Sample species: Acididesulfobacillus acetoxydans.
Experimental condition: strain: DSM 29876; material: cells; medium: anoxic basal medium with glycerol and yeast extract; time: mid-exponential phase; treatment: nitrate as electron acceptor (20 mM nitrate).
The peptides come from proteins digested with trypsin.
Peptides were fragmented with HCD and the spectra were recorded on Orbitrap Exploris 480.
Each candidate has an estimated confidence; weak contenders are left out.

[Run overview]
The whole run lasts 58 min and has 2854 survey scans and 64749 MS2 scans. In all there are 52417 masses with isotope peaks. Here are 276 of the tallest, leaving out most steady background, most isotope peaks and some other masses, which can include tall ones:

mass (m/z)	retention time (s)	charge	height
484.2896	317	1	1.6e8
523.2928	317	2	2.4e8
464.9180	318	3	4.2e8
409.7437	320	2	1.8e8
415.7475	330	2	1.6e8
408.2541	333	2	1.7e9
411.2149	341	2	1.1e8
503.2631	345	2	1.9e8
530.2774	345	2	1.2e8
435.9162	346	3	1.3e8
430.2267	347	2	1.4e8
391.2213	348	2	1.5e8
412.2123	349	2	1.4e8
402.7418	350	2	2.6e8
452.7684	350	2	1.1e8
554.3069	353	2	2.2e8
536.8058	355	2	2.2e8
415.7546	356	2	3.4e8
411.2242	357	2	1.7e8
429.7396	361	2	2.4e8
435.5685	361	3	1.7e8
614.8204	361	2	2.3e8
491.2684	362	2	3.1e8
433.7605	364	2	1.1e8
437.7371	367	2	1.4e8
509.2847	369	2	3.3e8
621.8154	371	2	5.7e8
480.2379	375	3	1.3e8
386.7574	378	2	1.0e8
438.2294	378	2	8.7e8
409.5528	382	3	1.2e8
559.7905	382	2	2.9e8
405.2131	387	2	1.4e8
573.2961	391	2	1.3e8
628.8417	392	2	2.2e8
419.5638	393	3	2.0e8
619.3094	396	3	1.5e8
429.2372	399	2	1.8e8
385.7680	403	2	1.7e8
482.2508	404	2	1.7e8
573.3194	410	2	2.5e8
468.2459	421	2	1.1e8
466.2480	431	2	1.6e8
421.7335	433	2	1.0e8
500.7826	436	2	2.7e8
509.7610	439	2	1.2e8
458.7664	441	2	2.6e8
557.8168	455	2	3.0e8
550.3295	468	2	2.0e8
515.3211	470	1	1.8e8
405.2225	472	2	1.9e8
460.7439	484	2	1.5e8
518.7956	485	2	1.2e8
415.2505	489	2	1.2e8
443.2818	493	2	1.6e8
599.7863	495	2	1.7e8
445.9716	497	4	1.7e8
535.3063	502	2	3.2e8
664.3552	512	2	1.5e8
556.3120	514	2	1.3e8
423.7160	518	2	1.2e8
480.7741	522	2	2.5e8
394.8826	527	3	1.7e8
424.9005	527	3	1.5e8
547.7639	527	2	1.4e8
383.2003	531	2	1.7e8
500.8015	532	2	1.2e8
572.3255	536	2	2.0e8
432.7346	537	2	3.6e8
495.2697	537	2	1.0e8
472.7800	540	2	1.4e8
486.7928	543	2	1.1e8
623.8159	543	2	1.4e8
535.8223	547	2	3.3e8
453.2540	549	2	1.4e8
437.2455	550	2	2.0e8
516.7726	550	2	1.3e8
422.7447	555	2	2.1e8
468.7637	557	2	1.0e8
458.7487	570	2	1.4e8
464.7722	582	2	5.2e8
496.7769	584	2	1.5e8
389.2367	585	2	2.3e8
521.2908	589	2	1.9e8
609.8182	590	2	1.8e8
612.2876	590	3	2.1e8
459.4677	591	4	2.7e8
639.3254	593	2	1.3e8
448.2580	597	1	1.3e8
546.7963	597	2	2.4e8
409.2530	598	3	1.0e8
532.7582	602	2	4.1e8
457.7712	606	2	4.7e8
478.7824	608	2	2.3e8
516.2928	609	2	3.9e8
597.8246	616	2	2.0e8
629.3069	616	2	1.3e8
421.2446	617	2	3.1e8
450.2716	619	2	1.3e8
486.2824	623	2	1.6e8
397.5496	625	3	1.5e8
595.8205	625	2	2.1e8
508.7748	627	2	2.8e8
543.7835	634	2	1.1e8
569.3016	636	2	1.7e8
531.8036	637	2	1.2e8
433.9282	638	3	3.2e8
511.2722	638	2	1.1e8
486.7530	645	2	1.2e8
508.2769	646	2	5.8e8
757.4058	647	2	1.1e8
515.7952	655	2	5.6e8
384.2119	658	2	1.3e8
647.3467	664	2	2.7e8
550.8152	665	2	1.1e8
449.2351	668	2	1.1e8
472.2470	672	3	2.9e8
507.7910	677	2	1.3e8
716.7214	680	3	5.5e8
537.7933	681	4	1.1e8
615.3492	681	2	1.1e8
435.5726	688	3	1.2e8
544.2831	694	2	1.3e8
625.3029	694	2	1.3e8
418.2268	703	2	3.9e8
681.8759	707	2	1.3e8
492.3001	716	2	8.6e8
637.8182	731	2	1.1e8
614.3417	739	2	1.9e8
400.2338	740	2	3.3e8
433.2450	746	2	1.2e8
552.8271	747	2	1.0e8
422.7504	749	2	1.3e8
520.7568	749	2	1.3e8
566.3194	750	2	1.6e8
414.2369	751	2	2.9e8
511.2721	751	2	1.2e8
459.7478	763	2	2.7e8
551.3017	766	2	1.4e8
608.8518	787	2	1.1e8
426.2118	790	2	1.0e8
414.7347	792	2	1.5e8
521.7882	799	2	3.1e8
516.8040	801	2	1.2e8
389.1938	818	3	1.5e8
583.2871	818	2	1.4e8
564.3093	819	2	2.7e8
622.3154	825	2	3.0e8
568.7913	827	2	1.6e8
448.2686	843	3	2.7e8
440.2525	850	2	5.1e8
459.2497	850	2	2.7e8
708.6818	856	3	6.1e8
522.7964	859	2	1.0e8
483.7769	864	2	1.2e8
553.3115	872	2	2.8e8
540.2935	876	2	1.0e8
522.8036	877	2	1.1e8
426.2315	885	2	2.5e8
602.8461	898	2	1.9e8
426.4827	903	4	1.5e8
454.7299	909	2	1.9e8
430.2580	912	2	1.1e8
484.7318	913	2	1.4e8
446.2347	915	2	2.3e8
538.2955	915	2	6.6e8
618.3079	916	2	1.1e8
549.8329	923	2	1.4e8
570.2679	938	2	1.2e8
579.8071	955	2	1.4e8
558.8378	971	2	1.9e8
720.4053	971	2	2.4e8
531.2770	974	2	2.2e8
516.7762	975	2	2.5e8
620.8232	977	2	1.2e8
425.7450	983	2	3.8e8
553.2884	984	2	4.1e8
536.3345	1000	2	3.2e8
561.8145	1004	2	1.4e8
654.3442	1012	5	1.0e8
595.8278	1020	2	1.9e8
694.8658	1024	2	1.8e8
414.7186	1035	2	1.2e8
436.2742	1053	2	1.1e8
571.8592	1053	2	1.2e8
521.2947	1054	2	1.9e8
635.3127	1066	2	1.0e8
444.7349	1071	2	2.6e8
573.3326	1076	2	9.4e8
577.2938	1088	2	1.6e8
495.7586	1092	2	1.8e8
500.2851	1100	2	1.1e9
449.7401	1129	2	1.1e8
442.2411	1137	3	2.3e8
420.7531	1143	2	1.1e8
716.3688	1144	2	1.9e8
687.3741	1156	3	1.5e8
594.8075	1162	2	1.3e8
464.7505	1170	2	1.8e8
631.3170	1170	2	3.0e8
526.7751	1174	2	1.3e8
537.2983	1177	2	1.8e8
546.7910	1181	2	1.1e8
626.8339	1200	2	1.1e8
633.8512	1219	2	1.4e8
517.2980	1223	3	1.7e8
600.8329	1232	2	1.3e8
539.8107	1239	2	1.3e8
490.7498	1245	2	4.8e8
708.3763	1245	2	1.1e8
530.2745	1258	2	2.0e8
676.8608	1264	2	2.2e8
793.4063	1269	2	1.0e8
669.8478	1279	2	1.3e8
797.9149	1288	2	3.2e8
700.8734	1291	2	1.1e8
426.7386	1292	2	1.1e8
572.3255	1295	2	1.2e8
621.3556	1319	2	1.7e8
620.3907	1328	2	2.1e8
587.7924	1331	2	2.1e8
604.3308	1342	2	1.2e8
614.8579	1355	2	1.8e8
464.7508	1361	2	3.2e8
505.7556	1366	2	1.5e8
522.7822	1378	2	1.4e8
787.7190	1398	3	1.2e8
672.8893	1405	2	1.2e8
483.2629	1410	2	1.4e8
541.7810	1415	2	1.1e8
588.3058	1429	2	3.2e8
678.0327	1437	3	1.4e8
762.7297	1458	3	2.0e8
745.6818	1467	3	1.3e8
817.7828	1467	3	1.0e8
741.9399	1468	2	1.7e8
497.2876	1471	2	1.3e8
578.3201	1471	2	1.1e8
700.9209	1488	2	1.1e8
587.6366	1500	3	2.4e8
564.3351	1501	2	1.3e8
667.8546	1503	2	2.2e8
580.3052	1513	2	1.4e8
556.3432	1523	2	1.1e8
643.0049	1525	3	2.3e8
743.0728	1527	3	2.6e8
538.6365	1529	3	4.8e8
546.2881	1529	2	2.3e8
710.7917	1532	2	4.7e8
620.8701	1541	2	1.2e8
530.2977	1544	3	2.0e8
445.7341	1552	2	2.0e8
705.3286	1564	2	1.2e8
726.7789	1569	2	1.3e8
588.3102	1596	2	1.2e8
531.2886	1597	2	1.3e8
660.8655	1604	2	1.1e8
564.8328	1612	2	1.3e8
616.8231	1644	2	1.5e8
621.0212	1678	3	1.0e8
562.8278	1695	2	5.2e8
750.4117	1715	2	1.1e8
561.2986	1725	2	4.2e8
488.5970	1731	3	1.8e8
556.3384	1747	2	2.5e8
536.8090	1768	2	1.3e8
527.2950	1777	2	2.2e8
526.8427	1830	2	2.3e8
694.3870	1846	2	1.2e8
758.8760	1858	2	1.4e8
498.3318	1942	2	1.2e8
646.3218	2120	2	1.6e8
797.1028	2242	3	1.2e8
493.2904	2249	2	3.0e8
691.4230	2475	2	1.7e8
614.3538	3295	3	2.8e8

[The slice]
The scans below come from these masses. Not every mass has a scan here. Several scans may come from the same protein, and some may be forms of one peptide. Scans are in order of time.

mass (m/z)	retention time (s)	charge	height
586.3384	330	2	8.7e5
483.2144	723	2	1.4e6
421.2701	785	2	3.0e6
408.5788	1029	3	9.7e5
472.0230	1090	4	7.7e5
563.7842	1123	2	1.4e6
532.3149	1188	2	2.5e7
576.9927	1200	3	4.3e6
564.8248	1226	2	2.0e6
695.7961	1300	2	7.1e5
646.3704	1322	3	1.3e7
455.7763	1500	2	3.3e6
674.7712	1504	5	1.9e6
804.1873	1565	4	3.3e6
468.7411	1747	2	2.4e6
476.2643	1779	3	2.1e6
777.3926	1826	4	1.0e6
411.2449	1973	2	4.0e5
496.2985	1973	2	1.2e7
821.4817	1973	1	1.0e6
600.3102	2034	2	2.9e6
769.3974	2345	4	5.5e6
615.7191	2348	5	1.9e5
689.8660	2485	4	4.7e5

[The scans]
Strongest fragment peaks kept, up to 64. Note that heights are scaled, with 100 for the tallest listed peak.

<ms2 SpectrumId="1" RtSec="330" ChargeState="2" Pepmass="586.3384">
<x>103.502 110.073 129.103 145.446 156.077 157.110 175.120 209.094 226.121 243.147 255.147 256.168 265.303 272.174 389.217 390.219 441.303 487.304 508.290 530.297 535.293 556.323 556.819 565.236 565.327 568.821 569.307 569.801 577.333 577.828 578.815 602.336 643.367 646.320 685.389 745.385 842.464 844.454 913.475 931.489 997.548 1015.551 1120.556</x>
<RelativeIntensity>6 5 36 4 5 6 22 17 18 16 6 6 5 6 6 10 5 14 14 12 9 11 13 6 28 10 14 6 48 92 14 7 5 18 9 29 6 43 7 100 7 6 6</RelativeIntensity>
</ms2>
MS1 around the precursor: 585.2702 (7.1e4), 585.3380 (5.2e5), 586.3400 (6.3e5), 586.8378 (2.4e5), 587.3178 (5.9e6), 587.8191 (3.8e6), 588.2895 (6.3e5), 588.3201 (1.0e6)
Fragment matches: y1 at 175.12, y4 at 487.30, y5 at 602.34, y8 at 1015.55, y8^2 at 508.29, b3 at 441.30, b5 at 685.39, b8 at 997.55, y1-H2O at 157.11, precursor-H2O^2 at 577.33, precursor-NH3^2 at 577.83
Interpretation: RKREDLAQR (confidence 98%)
Probable co-eluting peptide: NKSVVVNEER (2+, m/z 587.32): b2 at 243.15, y5 at 646.32, y6 at 745.39, y7 at 844.45, y8 at 931.49

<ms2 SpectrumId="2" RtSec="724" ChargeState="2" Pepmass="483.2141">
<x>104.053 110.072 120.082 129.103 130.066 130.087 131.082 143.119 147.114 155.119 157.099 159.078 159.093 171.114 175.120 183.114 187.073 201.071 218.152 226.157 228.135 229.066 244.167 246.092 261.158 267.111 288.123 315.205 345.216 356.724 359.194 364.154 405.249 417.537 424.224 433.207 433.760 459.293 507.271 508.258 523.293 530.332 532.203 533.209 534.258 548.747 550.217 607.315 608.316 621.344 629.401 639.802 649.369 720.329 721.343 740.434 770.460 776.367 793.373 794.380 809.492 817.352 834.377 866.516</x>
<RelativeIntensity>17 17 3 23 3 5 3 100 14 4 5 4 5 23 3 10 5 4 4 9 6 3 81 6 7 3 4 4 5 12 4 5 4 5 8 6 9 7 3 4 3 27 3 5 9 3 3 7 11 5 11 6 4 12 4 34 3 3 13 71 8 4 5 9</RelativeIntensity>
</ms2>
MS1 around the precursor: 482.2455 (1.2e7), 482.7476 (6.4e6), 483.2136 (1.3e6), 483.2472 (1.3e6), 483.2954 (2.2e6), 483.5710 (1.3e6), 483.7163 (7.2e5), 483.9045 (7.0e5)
Fragment matches: y1 at 147.11, y2 at 261.16, y4 at 433.21, y5 at 534.26, y6 at 720.33, y7 at 834.38, b2 at 246.09, y1-H2O at 129.10, y1-NH3 at 130.09, y7-NH3 at 817.35, b2-NH3 at 229.07, imm. M at 104.05, imm. W at 159.09
Interpretation: MNWTGDNK (confidence 90%)
Probable co-eluting peptide: AVGETFDPK (2+, m/z 482.25): b2 at 171.11, b3 at 228.14, y2 at 244.17, y3 at 359.19, y5 at 607.32, y7 at 793.37

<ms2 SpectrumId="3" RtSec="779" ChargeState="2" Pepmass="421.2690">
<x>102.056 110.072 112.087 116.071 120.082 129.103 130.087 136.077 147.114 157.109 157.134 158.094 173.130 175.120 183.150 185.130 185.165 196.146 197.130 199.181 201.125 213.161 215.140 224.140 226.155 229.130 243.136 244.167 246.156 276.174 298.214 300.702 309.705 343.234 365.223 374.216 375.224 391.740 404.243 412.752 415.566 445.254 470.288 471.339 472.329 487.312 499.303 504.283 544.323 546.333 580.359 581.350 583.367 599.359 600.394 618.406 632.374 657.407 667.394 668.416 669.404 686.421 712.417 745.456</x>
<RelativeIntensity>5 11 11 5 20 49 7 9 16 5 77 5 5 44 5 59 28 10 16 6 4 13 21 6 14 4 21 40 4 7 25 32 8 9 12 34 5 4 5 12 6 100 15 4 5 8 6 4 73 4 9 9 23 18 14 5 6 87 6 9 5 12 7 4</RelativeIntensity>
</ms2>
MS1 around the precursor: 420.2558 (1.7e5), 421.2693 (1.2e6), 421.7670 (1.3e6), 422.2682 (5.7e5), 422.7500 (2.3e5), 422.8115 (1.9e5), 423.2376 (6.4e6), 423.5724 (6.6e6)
Fragment matches: y1 at 175.12, y2 at 246.16, y4 at 374.22, y5 at 445.25, y6 at 544.32, y7 at 657.41, b2 at 185.13, b3 at 298.21, y1-H2O at 157.11, y1-NH3 at 158.09, y2-NH3 at 229.13, a2 at 157.13, precursor-NH3^2 at 412.75, internal-LV-CO at 185.17, internal-LV at 213.16, imm. R-NH3 at 112.09
Interpretation: AILVAGAAR (confidence 99%)

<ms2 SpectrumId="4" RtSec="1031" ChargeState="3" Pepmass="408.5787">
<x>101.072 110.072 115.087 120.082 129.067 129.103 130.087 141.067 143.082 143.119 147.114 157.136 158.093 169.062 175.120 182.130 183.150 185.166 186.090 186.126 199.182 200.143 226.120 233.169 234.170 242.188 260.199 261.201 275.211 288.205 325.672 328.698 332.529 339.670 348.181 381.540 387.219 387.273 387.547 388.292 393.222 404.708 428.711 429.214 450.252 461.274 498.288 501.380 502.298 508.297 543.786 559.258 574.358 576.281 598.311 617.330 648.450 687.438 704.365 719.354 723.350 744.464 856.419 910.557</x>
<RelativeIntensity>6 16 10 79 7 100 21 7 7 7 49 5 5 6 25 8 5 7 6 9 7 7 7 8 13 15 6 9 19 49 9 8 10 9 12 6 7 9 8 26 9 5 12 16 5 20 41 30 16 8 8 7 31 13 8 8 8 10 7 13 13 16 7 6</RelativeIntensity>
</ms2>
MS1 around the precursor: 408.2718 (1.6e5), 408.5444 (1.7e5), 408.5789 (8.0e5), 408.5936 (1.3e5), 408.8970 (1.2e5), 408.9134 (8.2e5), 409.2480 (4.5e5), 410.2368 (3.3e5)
Fragment matches: y1 at 147.11, y2 at 275.21, y3 at 388.29, y4 at 501.38, y5 at 648.45, y7 at 910.56, b2 at 186.09, b4 at 429.21, b5 at 576.28, b6 at 723.35, y1-H2O at 129.10, y1-NH3 at 130.09, b2-NH3 at 169.06, b5-NH3 at 559.26, a2 at 158.09, imm. F at 120.08
Interpretation: ANKDFFILKK (confidence 99%)

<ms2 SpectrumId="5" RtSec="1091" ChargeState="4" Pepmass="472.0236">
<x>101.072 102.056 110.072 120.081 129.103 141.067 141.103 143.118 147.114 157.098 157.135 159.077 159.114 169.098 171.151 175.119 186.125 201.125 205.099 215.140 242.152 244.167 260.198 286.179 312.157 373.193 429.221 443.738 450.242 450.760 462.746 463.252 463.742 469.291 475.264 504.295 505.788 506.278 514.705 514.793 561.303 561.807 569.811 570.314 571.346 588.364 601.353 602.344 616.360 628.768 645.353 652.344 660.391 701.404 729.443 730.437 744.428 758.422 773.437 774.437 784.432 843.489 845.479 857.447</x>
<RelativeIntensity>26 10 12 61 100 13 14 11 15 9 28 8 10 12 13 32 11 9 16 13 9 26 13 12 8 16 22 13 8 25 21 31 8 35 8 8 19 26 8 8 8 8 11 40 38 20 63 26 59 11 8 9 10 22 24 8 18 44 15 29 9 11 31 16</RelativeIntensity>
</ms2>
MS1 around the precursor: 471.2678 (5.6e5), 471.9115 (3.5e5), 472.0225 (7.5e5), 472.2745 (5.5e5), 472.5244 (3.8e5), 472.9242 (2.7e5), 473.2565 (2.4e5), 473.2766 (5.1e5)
Fragment matches: y1 at 175.12, y4 at 504.30, y5 at 601.35, y8 at 843.49, y9^2 at 450.76, y10^2 at 514.79, b4 at 469.29, b5 at 616.36, b6 at 729.44, y10-NH3^2 at 506.28, b11-H2O^2 at 569.81, a5 at 588.36, imm. Q at 101.07, imm. F at 120.08
Interpretation: RLQAFIQQGGGKPVMVR (confidence 99%)

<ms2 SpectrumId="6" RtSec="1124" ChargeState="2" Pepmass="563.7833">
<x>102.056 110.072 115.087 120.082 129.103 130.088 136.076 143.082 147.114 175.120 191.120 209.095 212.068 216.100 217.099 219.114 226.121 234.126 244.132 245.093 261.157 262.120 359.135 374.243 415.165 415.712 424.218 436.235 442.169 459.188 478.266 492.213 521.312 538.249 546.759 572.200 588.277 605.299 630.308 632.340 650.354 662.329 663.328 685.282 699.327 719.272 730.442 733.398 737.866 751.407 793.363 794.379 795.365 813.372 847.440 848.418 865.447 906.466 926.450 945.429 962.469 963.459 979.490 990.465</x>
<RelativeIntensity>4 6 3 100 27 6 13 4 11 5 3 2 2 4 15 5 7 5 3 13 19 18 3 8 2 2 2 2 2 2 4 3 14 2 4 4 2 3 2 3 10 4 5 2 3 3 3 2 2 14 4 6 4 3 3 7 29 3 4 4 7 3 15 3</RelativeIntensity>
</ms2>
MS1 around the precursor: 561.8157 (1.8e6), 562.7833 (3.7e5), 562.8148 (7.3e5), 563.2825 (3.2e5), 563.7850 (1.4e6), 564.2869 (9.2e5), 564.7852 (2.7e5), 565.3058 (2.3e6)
Fragment matches: y1 at 147.11, y2 at 261.16, y3 at 374.24, y4 at 521.31, y5 at 650.35, y6 at 751.41, y7 at 865.45, y8 at 979.49, b2 at 262.12, y1-H2O at 129.10, y1-NH3 at 130.09, y2-NH3 at 244.13, y5-H2O at 632.34, y6-H2O at 733.40, y7-H2O at 847.44, y7-NH3 at 848.42, y7-H2O^2 at 424.22, y8-NH3 at 962.47, b2-NH3 at 245.09, b3-NH3 at 359.14, a2 at 234.13, internal-NT at 216.10, internal-NNTE at 459.19, internal-NTEF at 492.21, imm. E at 102.06, imm. F at 120.08
Interpretation: FNNTEFLNK (confidence 99%)

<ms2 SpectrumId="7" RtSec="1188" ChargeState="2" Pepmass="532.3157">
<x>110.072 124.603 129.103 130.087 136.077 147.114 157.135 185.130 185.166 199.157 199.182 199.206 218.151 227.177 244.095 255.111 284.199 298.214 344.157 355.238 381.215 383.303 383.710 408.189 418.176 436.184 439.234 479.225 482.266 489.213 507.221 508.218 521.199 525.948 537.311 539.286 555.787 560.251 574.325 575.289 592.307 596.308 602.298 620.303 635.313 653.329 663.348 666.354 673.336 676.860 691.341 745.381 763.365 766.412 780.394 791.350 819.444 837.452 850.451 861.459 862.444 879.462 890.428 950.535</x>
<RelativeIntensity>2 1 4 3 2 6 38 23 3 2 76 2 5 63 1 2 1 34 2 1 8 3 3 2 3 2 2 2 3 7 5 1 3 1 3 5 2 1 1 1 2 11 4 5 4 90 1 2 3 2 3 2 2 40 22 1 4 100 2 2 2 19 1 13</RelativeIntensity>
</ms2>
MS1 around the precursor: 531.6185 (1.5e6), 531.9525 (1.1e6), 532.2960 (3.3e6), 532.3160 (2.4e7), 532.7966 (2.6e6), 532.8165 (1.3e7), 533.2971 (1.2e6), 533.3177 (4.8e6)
Fragment matches: y1 at 147.11, y2 at 218.15, y3 at 381.22, y4 at 482.27, y5 at 539.29, y6 at 596.31, y7 at 653.33, y8 at 766.41, y8^2 at 383.71, y9 at 837.45, y10 at 950.54, b2 at 227.18, b3 at 298.21, y1-H2O at 129.10, y1-NH3 at 130.09, y7-H2O at 635.31, y9-H2O at 819.44, a2 at 199.18, internal-LAIG at 355.24, imm. Y at 136.08
Interpretation: LLAIGGGTYAK (confidence 99%)
Probable co-eluting peptide: ALVNENYLK (2+, m/z 532.30): b2 at 185.13, b3 at 284.20, y5 at 666.35, y6 at 780.39, y7 at 879.46

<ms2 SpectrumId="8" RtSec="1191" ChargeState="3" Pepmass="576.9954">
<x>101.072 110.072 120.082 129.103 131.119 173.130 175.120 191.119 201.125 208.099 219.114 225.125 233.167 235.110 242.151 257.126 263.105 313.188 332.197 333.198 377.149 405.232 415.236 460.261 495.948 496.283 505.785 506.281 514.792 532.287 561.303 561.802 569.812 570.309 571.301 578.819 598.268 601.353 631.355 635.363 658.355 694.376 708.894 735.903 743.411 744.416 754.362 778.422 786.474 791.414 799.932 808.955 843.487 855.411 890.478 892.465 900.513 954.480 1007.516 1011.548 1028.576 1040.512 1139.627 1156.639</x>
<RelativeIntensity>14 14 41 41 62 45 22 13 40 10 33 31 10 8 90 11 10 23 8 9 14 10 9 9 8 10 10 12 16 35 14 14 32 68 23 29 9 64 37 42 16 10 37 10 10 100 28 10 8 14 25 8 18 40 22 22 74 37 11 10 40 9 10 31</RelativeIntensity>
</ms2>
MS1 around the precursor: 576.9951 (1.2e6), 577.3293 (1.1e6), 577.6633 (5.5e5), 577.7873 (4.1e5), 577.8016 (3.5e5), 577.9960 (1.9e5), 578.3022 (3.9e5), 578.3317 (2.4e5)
Compared with scan 5, this peptide measures about 156.10 Da lighter. Shared peaks include scan 5's y1, y5, y8 and y10^2. Moved by the same mass: scan 5's b4 to 313.19 (b3 here), b5 to 460.26 (b4 here).
Fragment matches: y1 at 175.12, y3 at 405.23, y5 at 601.35, y7 at 786.47, y8 at 843.49, y9 at 900.51, y10 at 1028.58, y10^2 at 514.79, y11 at 1156.64, y11^2 at 578.82, y12^2 at 635.36, y13^2 at 708.89, y14^2 at 744.42, b2 at 242.15, b3 at 313.19, b4 at 460.26, y10-NH3 at 1011.55, y10-NH3^2 at 506.28, y11-NH3^2 at 570.31, y14-NH3^2 at 735.90, y15-NH3^2 at 799.93, b2-NH3 at 225.13, internal-AF-CO at 191.12, internal-AF at 219.11, internal-QQ at 257.13, internal-AFI at 332.20, imm. Q at 101.07, imm. F at 120.08
Interpretation: LQAFIQQGGGKPVMVR (confidence 99%)
Probable co-eluting peptide: FDNFVNGSVR (2+, m/z 577.79): b2 at 263.11, b3 at 377.15, y5 at 532.29, y6 at 631.36, y7 at 778.42, y8 at 892.47

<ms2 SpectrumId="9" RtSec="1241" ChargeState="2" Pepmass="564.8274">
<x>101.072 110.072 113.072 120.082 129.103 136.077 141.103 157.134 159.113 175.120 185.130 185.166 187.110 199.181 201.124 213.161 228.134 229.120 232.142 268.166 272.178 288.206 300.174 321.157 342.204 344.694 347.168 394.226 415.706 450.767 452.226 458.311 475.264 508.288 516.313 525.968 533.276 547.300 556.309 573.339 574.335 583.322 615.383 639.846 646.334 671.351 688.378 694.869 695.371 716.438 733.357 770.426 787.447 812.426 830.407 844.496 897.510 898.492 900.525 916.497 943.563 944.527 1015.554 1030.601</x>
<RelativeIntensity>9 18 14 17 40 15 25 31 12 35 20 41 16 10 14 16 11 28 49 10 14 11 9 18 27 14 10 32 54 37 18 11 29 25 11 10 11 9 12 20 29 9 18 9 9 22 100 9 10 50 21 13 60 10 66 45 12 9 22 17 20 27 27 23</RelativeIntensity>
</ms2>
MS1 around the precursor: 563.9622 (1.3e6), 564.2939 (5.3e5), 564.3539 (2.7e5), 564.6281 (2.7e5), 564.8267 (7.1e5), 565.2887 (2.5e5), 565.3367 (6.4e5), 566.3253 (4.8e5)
Fragment matches: y1 at 175.12, y2 at 232.14, y3 at 347.17, y4 at 475.26, y5 at 574.34, y6 at 688.38, y6^2 at 344.69, y7 at 787.45, y7^2 at 394.23, y8 at 900.53, y8^2 at 450.77, y9 at 1015.55, y9^2 at 508.29, b2 at 229.12, b3 at 342.20, b8 at 897.51, y6-NH3 at 671.35, y7-NH3 at 770.43, a2 at 201.12, precursor-NH3^2 at 556.31, internal-IV-CO at 185.17, internal-IV at 213.16
Interpretation: LDIVNVKDGR (confidence 99%)

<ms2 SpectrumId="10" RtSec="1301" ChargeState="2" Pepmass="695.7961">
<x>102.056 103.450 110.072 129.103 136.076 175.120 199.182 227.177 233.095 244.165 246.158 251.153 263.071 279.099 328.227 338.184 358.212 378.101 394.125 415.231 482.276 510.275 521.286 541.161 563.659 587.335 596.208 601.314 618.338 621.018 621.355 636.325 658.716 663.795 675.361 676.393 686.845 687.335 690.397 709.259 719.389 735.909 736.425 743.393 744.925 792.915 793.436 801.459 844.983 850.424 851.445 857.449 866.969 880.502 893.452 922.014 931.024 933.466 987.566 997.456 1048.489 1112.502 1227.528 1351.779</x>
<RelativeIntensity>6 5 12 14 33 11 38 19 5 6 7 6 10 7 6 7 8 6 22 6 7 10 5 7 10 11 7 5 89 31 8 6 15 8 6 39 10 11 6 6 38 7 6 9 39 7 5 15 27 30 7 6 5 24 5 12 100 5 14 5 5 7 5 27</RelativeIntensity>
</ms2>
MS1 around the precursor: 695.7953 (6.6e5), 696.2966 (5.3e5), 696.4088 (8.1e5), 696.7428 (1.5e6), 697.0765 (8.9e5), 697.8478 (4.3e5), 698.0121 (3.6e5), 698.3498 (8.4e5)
Fragment matches: y1 at 175.12, y2 at 246.16, y4 at 521.29, y5 at 618.34, y6 at 719.39, y7 at 850.42, y8 at 997.46, y9 at 1112.50, y10 at 1227.53, b2 at 279.10, b3 at 394.13, b4 at 541.16, y5-NH3 at 601.31, y8-CH4SO at 933.47, y9-CH4SO at 1048.49, precursor-CH4SO^2 at 663.80, internal-DDM[Oxidation] at 378.10, imm. Y at 136.08
Interpretation: YDDM[Oxidation]MTPFQAR (confidence 99%)
Probable co-eluting peptide: IITASIHPDKIRDVIGPGGK (3+, m/z 696.41): b2 at 227.18, b3 at 328.23, y4 at 358.21, y5 at 415.23, y13 at 1351.78

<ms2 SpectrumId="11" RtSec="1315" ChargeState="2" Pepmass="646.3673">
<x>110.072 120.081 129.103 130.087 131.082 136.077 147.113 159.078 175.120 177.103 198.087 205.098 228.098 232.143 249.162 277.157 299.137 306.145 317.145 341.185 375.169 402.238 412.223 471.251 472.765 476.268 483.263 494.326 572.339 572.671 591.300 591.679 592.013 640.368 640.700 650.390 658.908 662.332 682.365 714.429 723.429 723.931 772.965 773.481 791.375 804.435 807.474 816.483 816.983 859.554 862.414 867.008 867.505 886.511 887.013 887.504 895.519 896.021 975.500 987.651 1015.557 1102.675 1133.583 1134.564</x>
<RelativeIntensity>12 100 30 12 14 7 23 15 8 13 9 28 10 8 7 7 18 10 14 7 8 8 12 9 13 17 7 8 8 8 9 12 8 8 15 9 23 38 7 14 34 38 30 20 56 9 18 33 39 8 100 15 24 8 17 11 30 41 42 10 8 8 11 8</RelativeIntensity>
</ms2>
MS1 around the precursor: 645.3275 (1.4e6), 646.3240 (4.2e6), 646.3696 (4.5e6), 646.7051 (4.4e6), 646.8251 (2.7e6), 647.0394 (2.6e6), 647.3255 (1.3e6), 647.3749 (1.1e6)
Fragment matches: y1 at 147.11, y7 at 807.47, y8^2 at 472.77, y9 at 1015.56, b2 at 277.16, y1-H2O at 129.10, y1-NH3 at 130.09, a2 at 249.16, imm. H at 110.07, imm. Y at 136.08
Interpretation: IYAHAIYELAK (confidence 90%)
Probable co-eluting peptide: ASGTLAEADMLGR (2+, m/z 646.32): b2 at 159.08, y1 at 175.12, y2 at 232.14, b4 at 317.15, y4 at 476.27, y6 at 662.33, y7 at 791.38, y8 at 862.41, y9 at 975.50

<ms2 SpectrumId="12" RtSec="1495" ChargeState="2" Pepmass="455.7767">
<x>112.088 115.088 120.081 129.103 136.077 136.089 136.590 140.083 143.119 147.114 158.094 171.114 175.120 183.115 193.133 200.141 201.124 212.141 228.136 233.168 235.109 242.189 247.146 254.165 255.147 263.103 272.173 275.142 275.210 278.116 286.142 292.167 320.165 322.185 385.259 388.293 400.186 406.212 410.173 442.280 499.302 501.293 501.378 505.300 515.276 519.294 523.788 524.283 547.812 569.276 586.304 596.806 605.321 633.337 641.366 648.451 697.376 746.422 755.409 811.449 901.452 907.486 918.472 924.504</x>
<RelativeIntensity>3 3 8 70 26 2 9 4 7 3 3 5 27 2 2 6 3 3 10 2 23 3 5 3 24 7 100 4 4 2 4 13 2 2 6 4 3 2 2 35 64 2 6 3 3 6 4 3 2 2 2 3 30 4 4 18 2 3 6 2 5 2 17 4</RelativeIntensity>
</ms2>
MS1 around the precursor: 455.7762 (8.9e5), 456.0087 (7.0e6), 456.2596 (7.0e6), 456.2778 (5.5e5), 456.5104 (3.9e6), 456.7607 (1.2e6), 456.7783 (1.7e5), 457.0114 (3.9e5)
Compared with scan 4, the neutral mass is about 313.18 Da lighter. Shared peaks include scan 4's y1, y2, y3, y4 and y5. Shifted by that mass: scan 4's b5 to 263.10 (b2 here), b6 to 410.17 (b3 here).
Fragment matches: y1 at 147.11, y2 at 275.21, y3 at 388.29, y4 at 501.38, y5 at 648.45, b2 at 263.10, b3 at 410.17, y1-H2O at 129.10, b6-H2O at 746.42, a2 at 235.11, imm. F at 120.08
Interpretation: DFFILKK (confidence 90%)
Probable co-eluting peptide: YKYNKLNLGDIGGIPR (4+, m/z 456.01): y1 at 175.12, y2 at 272.17, b2 at 292.17, y3 at 385.26, y4 at 442.28, y5 at 499.30, b4 at 569.28, b7 at 924.50

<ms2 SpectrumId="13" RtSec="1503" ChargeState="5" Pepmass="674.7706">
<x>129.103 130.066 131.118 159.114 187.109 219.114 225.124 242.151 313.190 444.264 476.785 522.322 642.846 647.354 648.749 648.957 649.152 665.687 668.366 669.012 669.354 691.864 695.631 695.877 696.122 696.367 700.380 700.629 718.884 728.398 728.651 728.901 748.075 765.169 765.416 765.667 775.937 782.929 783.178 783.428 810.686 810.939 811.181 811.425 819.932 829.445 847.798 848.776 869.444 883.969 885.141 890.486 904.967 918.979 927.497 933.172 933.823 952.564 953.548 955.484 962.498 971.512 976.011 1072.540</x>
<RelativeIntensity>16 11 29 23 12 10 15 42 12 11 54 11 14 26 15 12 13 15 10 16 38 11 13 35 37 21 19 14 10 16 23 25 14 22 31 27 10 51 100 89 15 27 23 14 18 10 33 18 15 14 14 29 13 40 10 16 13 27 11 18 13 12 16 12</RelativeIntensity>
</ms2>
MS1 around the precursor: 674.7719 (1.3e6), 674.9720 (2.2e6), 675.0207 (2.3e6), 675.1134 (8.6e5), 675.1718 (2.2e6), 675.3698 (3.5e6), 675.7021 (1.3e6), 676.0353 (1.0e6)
Fragment matches: y10^2 at 522.32, y20^3 at 748.08, y24^3 at 847.80, y25^3 at 890.49, y26^3 at 933.17, b2 at 242.15, b3 at 313.19, b14^2 at 728.40, b2-NH3 at 225.12, b18-H2O^2 at 976.01, b14^2 isotope at 728.90
Interpretation: LQAFIQQGGGKPVMVREEDKDLGTASGLLRR (confidence 90%)

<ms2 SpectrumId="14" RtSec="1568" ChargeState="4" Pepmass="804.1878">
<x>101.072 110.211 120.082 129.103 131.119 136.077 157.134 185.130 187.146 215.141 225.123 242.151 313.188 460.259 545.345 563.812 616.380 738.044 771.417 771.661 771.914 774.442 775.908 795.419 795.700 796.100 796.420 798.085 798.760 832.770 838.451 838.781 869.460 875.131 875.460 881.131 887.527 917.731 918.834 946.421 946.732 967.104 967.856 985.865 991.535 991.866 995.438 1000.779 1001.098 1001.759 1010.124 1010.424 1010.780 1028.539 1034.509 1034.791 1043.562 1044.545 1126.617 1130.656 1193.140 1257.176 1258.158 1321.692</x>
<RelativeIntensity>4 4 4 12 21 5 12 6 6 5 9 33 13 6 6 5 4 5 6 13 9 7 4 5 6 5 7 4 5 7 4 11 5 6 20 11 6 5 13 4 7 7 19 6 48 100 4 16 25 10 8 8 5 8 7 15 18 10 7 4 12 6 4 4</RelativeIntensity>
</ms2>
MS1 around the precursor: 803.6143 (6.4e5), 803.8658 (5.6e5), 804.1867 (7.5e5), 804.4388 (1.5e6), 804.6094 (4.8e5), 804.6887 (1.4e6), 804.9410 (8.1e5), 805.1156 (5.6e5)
Against scan 13, the neutral mass is about 156.09 Da lighter. Recurring here: that scan's b2 and b3. Shifted by that mass, divided by the ion's charge: scan 13's y25^3 to 838.45 (y24^3 here), y26^3 to 881.13 (y25^3 here).
Fragment matches: y5 at 545.35, y6 at 616.38, y8 at 774.44, y9 at 887.53, y11 at 1130.66, y19^2 at 1043.56, y23^2 at 1193.14, y24^2 at 1257.18, y24^3 at 838.45, y25^3 at 881.13, y26^3 at 918.83, y27^3 at 967.86, y28^3 at 991.54, b2 at 242.15, b3 at 313.19, b4 at 460.26, b2-NH3 at 225.12, b8-NH3 at 869.46, imm. Q at 101.07, imm. F at 120.08, y24^3 isotope at 838.78, y28^3 isotope at 991.87
Interpretation: LQAFIQQGGGKPVMVREEDKDLGTASGLLR (confidence 90%)

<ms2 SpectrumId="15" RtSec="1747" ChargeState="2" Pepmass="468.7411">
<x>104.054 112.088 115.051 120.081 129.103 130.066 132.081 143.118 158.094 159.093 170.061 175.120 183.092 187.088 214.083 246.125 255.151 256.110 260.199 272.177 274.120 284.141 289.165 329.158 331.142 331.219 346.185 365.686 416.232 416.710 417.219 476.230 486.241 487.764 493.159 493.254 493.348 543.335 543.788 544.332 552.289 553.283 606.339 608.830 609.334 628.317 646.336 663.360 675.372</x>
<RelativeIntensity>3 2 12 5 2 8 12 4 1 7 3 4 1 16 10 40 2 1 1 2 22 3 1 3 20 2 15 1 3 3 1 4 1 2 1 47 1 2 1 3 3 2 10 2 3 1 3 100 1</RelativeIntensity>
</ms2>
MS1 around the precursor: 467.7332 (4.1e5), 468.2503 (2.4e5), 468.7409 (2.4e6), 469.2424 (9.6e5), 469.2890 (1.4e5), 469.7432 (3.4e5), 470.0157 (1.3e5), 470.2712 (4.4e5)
Fragment matches: y1 at 175.12, y3 at 289.17, y4 at 346.19, y5 at 493.25, y6 at 606.34, y7 at 663.36, b2 at 274.12, b3 at 331.14, y1-NH3 at 158.09, y4-NH3 at 329.16, y5-NH3 at 476.23, y7-NH3 at 646.34, y8-NH3^2 at 416.71, b2-H2O at 256.11, a2 at 246.13, internal-GG at 115.05, imm. R-NH3 at 112.09, imm. F at 120.08, imm. W at 159.09
Interpretation: SWGIFGGGR (confidence 99%)

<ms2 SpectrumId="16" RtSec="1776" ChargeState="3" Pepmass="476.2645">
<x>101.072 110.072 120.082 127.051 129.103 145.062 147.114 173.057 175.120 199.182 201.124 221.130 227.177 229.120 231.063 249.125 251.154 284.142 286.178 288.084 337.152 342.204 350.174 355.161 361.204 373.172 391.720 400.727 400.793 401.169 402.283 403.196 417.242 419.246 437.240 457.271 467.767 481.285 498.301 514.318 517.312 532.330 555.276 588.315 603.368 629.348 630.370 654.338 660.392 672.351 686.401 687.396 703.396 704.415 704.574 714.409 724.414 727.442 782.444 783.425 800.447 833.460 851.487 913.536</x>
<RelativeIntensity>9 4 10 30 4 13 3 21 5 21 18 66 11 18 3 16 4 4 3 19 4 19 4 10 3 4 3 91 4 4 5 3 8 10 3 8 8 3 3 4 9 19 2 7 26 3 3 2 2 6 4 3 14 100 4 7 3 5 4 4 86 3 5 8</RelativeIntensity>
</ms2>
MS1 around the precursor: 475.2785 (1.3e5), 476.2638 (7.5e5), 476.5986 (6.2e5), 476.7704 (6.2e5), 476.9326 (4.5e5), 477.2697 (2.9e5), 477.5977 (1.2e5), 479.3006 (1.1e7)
Fragment matches: y1 at 147.11, y3 at 402.28, y4 at 517.31, y5 at 703.40, y6 at 800.45, y6^2 at 400.73, y7 at 913.54, y7^2 at 457.27, b2 at 173.06, b3 at 288.08, b4 at 401.17, y1-H2O at 129.10, y6-H2O at 782.44, y6-NH3 at 783.43, y6-H2O^2 at 391.72, a2 at 145.06, a4 at 373.17, internal-DIL at 342.20, internal-PWDRV at 654.34
Interpretation: GDDILIPWDRVK (confidence 99%)

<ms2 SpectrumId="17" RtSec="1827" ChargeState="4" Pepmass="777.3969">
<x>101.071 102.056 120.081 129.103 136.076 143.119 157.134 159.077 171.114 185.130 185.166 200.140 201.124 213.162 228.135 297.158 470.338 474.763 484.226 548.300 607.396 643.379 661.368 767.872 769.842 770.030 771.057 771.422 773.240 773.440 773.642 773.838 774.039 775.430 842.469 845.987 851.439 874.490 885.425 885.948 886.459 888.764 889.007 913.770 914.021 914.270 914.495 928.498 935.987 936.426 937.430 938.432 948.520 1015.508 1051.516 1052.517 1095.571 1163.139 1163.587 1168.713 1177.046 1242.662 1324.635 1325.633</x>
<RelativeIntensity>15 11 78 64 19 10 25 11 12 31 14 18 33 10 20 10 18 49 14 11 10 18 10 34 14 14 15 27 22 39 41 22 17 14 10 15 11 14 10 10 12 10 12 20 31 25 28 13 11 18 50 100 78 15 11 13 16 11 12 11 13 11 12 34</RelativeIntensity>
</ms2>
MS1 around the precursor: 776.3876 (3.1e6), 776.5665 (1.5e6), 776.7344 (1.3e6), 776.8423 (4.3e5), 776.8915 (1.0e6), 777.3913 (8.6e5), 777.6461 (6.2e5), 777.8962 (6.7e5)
Fragment matches: y4 at 470.34, y5 at 607.40, y8 at 948.52, y8^2 at 474.76, y9^2 at 548.30, y10 at 1242.66, y13^2 at 775.43, b2 at 185.13, y1-H2O at 129.10, a2 at 157.13, imm. Q at 101.07, imm. E at 102.06, imm. F at 120.08
Interpretation: LAGTGIEIENM[Oxidation]M[Oxidation]HQPPLFFPEDHPLIK (confidence 90%)

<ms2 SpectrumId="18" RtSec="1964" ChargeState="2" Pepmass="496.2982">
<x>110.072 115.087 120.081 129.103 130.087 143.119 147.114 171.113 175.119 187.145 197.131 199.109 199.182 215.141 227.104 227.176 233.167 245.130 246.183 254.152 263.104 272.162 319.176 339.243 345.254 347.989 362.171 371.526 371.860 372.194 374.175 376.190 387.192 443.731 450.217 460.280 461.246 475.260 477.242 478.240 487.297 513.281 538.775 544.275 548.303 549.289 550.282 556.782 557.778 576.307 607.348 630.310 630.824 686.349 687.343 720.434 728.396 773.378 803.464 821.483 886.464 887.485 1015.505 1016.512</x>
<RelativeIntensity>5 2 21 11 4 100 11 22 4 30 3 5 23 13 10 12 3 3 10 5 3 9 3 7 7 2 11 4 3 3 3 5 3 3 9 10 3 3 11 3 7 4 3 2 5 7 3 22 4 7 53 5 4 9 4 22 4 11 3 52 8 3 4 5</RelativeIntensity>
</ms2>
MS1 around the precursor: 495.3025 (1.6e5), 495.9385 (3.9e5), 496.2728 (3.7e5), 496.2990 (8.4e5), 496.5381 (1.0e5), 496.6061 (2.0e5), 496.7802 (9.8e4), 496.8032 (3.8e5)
Fragment matches: y1 at 147.11, y2 at 246.18, y3 at 345.25, y4 at 460.28, y5 at 607.35, y6 at 720.43, y7 at 821.48, b2 at 171.11, b3 at 272.16, y1-H2O at 129.10, y1-NH3 at 130.09, y7-H2O at 803.46, b3-H2O at 254.15, b7-H2O at 728.40, a2 at 143.12, precursor-H2O^2 at 487.30, internal-IT-CO at 187.15, internal-IT-H2O at 197.13, internal-IT at 215.14, internal-FD at 263.10, internal-FDV at 362.17, internal-IFD at 376.19, internal-FDVV at 461.25, internal-IFDV at 475.26, imm. F at 120.08
Interpretation: GITIFDVVK (confidence 99%)
Probable co-eluting peptide: LLFPELSHVMGSR (3+, m/z 495.94): y1 at 175.12, b2 at 227.18, y3 at 319.18, y4 at 450.22, y6 at 686.35, y7 at 773.38, y8 at 886.46, y9 at 1015.51

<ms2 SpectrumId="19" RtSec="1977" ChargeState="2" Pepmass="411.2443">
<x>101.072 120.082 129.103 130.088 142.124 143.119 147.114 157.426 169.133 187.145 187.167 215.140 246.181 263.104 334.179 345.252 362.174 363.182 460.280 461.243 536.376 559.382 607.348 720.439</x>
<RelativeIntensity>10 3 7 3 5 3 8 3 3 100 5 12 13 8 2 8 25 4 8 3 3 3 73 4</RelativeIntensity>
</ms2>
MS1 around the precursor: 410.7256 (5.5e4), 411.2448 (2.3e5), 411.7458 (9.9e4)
Compared with scan 18, the neutral mass is about 170.11 Da lighter. The two peak together, so the shorter may have broken off the longer in the ion source. Recurring here: scan 18's y1, y2, y3, y4, y5 and y6.
Fragment matches: y1 at 147.11, y2 at 246.18, y3 at 345.25, y4 at 460.28, y5 at 607.35, y6 at 720.44, b2 at 215.14, y1-H2O at 129.10, y1-NH3 at 130.09, a2 at 187.15, internal-FD at 263.10, internal-FDV at 362.17, internal-FDVV at 461.24, imm. F at 120.08
Interpretation: TIFDVVK (confidence 99%)

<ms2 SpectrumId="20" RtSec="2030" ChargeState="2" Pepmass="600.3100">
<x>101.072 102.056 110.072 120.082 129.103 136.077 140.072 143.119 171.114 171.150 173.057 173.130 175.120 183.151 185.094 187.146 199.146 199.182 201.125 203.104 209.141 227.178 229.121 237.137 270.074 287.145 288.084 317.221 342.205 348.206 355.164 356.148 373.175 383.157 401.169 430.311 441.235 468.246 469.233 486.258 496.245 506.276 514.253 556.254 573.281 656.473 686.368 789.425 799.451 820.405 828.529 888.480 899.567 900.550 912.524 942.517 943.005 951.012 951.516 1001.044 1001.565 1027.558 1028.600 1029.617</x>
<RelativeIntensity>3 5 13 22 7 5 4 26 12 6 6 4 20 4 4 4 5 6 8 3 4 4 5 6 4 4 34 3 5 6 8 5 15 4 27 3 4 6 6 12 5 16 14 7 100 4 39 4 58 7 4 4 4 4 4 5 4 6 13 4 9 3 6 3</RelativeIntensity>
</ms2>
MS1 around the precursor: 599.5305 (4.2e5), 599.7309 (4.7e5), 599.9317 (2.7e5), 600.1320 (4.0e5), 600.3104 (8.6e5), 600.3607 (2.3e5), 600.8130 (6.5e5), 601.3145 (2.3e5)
Against scan 16, the neutral mass is about 227.17 Da lighter. The peaks in common include scan 16's b2, b3 and b4. Moved by the same mass: scan 16's y3 to 175.12 (y1 here), y6 to 573.28 (y4 here), y7 to 686.37 (y5 here).
Fragment matches: y1 at 175.12, y4 at 573.28, y5 at 686.37, y6 at 799.45, y8 at 1027.56, b2 at 173.06, b3 at 288.08, b4 at 401.17, b5 at 514.25, y4-NH3 at 556.25, b3-H2O at 270.07, b4-H2O at 383.16, b5-H2O at 496.25, a4 at 373.18, a5 at 486.26, internal-IL-CO at 199.18, internal-DI-CO at 201.13, internal-IL at 227.18, internal-DI at 229.12, internal-DIL at 342.21
Interpretation: GDDILIPWDR (confidence 99%)

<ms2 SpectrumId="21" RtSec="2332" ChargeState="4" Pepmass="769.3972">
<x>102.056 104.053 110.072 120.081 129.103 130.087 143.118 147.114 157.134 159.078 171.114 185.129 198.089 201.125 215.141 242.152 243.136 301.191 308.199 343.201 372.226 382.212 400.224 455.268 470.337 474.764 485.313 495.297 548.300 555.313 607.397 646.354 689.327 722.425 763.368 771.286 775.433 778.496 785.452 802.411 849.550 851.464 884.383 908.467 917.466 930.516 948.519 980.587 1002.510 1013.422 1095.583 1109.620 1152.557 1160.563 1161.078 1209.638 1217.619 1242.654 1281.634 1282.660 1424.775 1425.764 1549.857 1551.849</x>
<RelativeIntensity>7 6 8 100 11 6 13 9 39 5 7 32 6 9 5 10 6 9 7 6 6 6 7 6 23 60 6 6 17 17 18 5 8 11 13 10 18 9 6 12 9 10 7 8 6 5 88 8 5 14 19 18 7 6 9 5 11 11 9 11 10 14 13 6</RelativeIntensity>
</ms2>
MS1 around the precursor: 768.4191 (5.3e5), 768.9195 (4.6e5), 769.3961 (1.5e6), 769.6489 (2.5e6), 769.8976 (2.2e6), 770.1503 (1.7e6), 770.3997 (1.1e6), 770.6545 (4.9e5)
Against scan 17, this peptide measures about 32.00 Da lighter. Shared peaks include that scan's b2, y4, y5, y8, y8^2, y9^2, y10 and y13^2.
Fragment matches: y1 at 147.11, y4 at 470.34, y5 at 607.40, y6 at 722.43, y7 at 851.46, y8 at 948.52, y8^2 at 474.76, y9 at 1095.58, y9^2 at 548.30, y10 at 1242.65, y13 at 1549.86, y13^2 at 775.43, y19^2 at 1160.56, y21^2 at 1281.63, b2 at 185.13, b3 at 242.15, b4 at 343.20, b5 at 400.22, b14^2 at 763.37, y1-H2O at 129.10, y1-NH3 at 130.09, y8-H2O at 930.52, b5-H2O at 382.21, b6-H2O at 495.30, a2 at 157.13, a5 at 372.23, internal-GI-CO at 143.12, internal-GT at 159.08, internal-GI at 171.11, internal-IE-CO at 215.14, internal-IE at 243.14, internal-PPL at 308.20, internal-PPLF at 455.27, internal-PEDHPL at 689.33, imm. E at 102.06, imm. M at 104.05, imm. H at 110.07, imm. F at 120.08
Interpretation: LAGTGIEIENMMHQPPLFFPEDHPLIK (confidence 99%)

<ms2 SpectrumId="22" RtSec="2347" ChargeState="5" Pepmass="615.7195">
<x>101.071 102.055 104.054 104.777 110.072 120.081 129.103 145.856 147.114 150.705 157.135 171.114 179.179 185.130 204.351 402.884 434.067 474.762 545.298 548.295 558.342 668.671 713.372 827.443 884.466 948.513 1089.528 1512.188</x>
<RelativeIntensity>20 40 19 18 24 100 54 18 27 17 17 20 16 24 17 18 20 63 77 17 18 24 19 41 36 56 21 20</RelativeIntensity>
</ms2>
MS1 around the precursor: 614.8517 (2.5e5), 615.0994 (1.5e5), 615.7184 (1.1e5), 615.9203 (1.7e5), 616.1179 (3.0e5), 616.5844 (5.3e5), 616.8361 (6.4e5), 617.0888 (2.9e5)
Same neutral mass as scan 21, in a different charge state and at about the same time. The peaks in common include scan 21's b2, y1, y8, y8^2 and y9^2.
Fragment matches: y1 at 147.11, y8 at 948.51, y8^2 at 474.76, y9^2 at 548.30, b2 at 185.13, b9 at 884.47, y1-H2O at 129.10, a2 at 157.14, internal-GI at 171.11, imm. Q at 101.07, imm. E at 102.06, imm. M at 104.05, imm. H at 110.07, imm. F at 120.08
Interpretation: LAGTGIEIENMMHQPPLFFPEDHPLIK (confidence 60%)

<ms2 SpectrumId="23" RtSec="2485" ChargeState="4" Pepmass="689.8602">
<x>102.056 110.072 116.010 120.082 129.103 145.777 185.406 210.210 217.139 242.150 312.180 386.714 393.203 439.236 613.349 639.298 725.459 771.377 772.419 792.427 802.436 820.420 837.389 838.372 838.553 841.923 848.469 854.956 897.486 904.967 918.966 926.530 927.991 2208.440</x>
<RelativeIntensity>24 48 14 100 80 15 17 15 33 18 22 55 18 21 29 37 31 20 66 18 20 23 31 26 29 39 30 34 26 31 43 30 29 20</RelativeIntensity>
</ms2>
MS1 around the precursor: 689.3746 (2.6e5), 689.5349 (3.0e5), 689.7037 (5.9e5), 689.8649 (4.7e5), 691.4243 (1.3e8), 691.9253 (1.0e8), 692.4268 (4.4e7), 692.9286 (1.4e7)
Fragment matches: y2 at 312.18, y7 at 837.39, y11^2 at 639.30, b7 at 725.46, b8 at 838.55, imm. E at 102.06, imm. H at 110.07
Interpretation: KIGVDVILVDAQDLPDLDPESPDHR (confidence 60%)

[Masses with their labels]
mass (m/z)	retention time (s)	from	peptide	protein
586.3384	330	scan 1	RKREDLAQR	N-acetylmuramoyl-L-alanine amidase (A0A8S0W6V9)
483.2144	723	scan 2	MNWTGDNK	O-antigen ligase like membrane protein (A0A8S0WDW8)
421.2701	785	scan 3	AILVAGAAR	Sporulation protein, YlmC/YmxH (A0A8S0W563)
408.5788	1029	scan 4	ANKDFFILKK	N-acetylmuramoyl-L-alanine amidase (A0A8S0W6V9)
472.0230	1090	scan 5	RLQAFIQQGGGKPVMVR	N-acetylmuramoyl-L-alanine amidase (A0A8S0W6V9)
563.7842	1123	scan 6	FNNTEFLNK	O-antigen ligase like membrane protein (A0A8S0WDW8)
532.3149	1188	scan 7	LLAIGGGTYAK	Beta-Ala-Xaa dipeptidase (A0A8S0WPU6)
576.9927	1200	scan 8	LQAFIQQGGGKPVMVR	N-acetylmuramoyl-L-alanine amidase (A0A8S0W6V9)
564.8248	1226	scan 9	LDIVNVKDGR	Sporulation protein, YlmC/YmxH (A0A8S0W563)
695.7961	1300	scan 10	YDDM[Oxidation]MTPFQAR	Beta-Ala-Xaa dipeptidase (A0A8S0WPU6)
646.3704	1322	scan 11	IYAHAIYELAK	Beta-Ala-Xaa dipeptidase (A0A8S0WPU6)
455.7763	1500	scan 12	DFFILKK	N-acetylmuramoyl-L-alanine amidase (A0A8S0W6V9)
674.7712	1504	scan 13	LQAFIQQGGGKPVMVREEDKDLGTASGLLRR	N-acetylmuramoyl-L-alanine amidase (A0A8S0W6V9)
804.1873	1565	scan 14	LQAFIQQGGGKPVMVREEDKDLGTASGLLR	N-acetylmuramoyl-L-alanine amidase (A0A8S0W6V9)
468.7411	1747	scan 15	SWGIFGGGR	Sporulation protein, YlmC/YmxH (A0A8S0W563)
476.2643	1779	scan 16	GDDILIPWDRVK	Sporulation protein, YlmC/YmxH (A0A8S0W563)
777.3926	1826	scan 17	LAGTGIEIENM[Oxidation]M[Oxidation]HQPPLFFPEDHPLIK	Beta-Ala-Xaa dipeptidase (A0A8S0WPU6)
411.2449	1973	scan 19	TIFDVVK	Beta-Ala-Xaa dipeptidase (A0A8S0WPU6)
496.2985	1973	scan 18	GITIFDVVK	Beta-Ala-Xaa dipeptidase (A0A8S0WPU6)
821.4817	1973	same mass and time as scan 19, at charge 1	TIFDVVK	Beta-Ala-Xaa dipeptidase (A0A8S0WPU6)
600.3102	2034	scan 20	GDDILIPWDR	Sporulation protein, YlmC/YmxH (A0A8S0W563)
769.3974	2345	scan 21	LAGTGIEIENMMHQPPLFFPEDHPLIK	Beta-Ala-Xaa dipeptidase (A0A8S0WPU6)
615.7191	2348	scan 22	LAGTGIEIENMMHQPPLFFPEDHPLIK (uncertain)	Beta-Ala-Xaa dipeptidase (A0A8S0WPU6), if the peptide is right
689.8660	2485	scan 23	KIGVDVILVDAQDLPDLDPESPDHR (uncertain)	Sporulation protein, YlmC/YmxH (A0A8S0W563), if the peptide is right

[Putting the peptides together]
- Scans 1, 4, 5, 8, 12, 13 and 14: 7 peptides of N-acetylmuramoyl-L-alanine amidase (DEACI_0841, A0A8S0W6V9). These scans cover residues 77-116 and 178-187 of its 241 residues.
- Scans 2 and 6: 2 peptides of O-antigen ligase like membrane protein (DEACI_0258, A0A8S0WDW8). These scans cover residues 1-8 and 326-334 of its 505 residues.
- Scans 3, 9, 15, 16 and 20: 5 peptides of Sporulation protein, YlmC/YmxH (DEACI_0179, A0A8S0W563). These scans cover residues 9-18 and 37-66 of its 91 residues. Scan 23 may belong here too.
- Scans 7, 10, 11, 17, 18, 19 and 21: 6 peptides of Beta-Ala-Xaa dipeptidase (DEACI_2857, A0A8S0WPU6). These scans cover residues 183-191, 349-386, 402-412 and 449-459 of its 459 residues. Scan 22 may belong here too.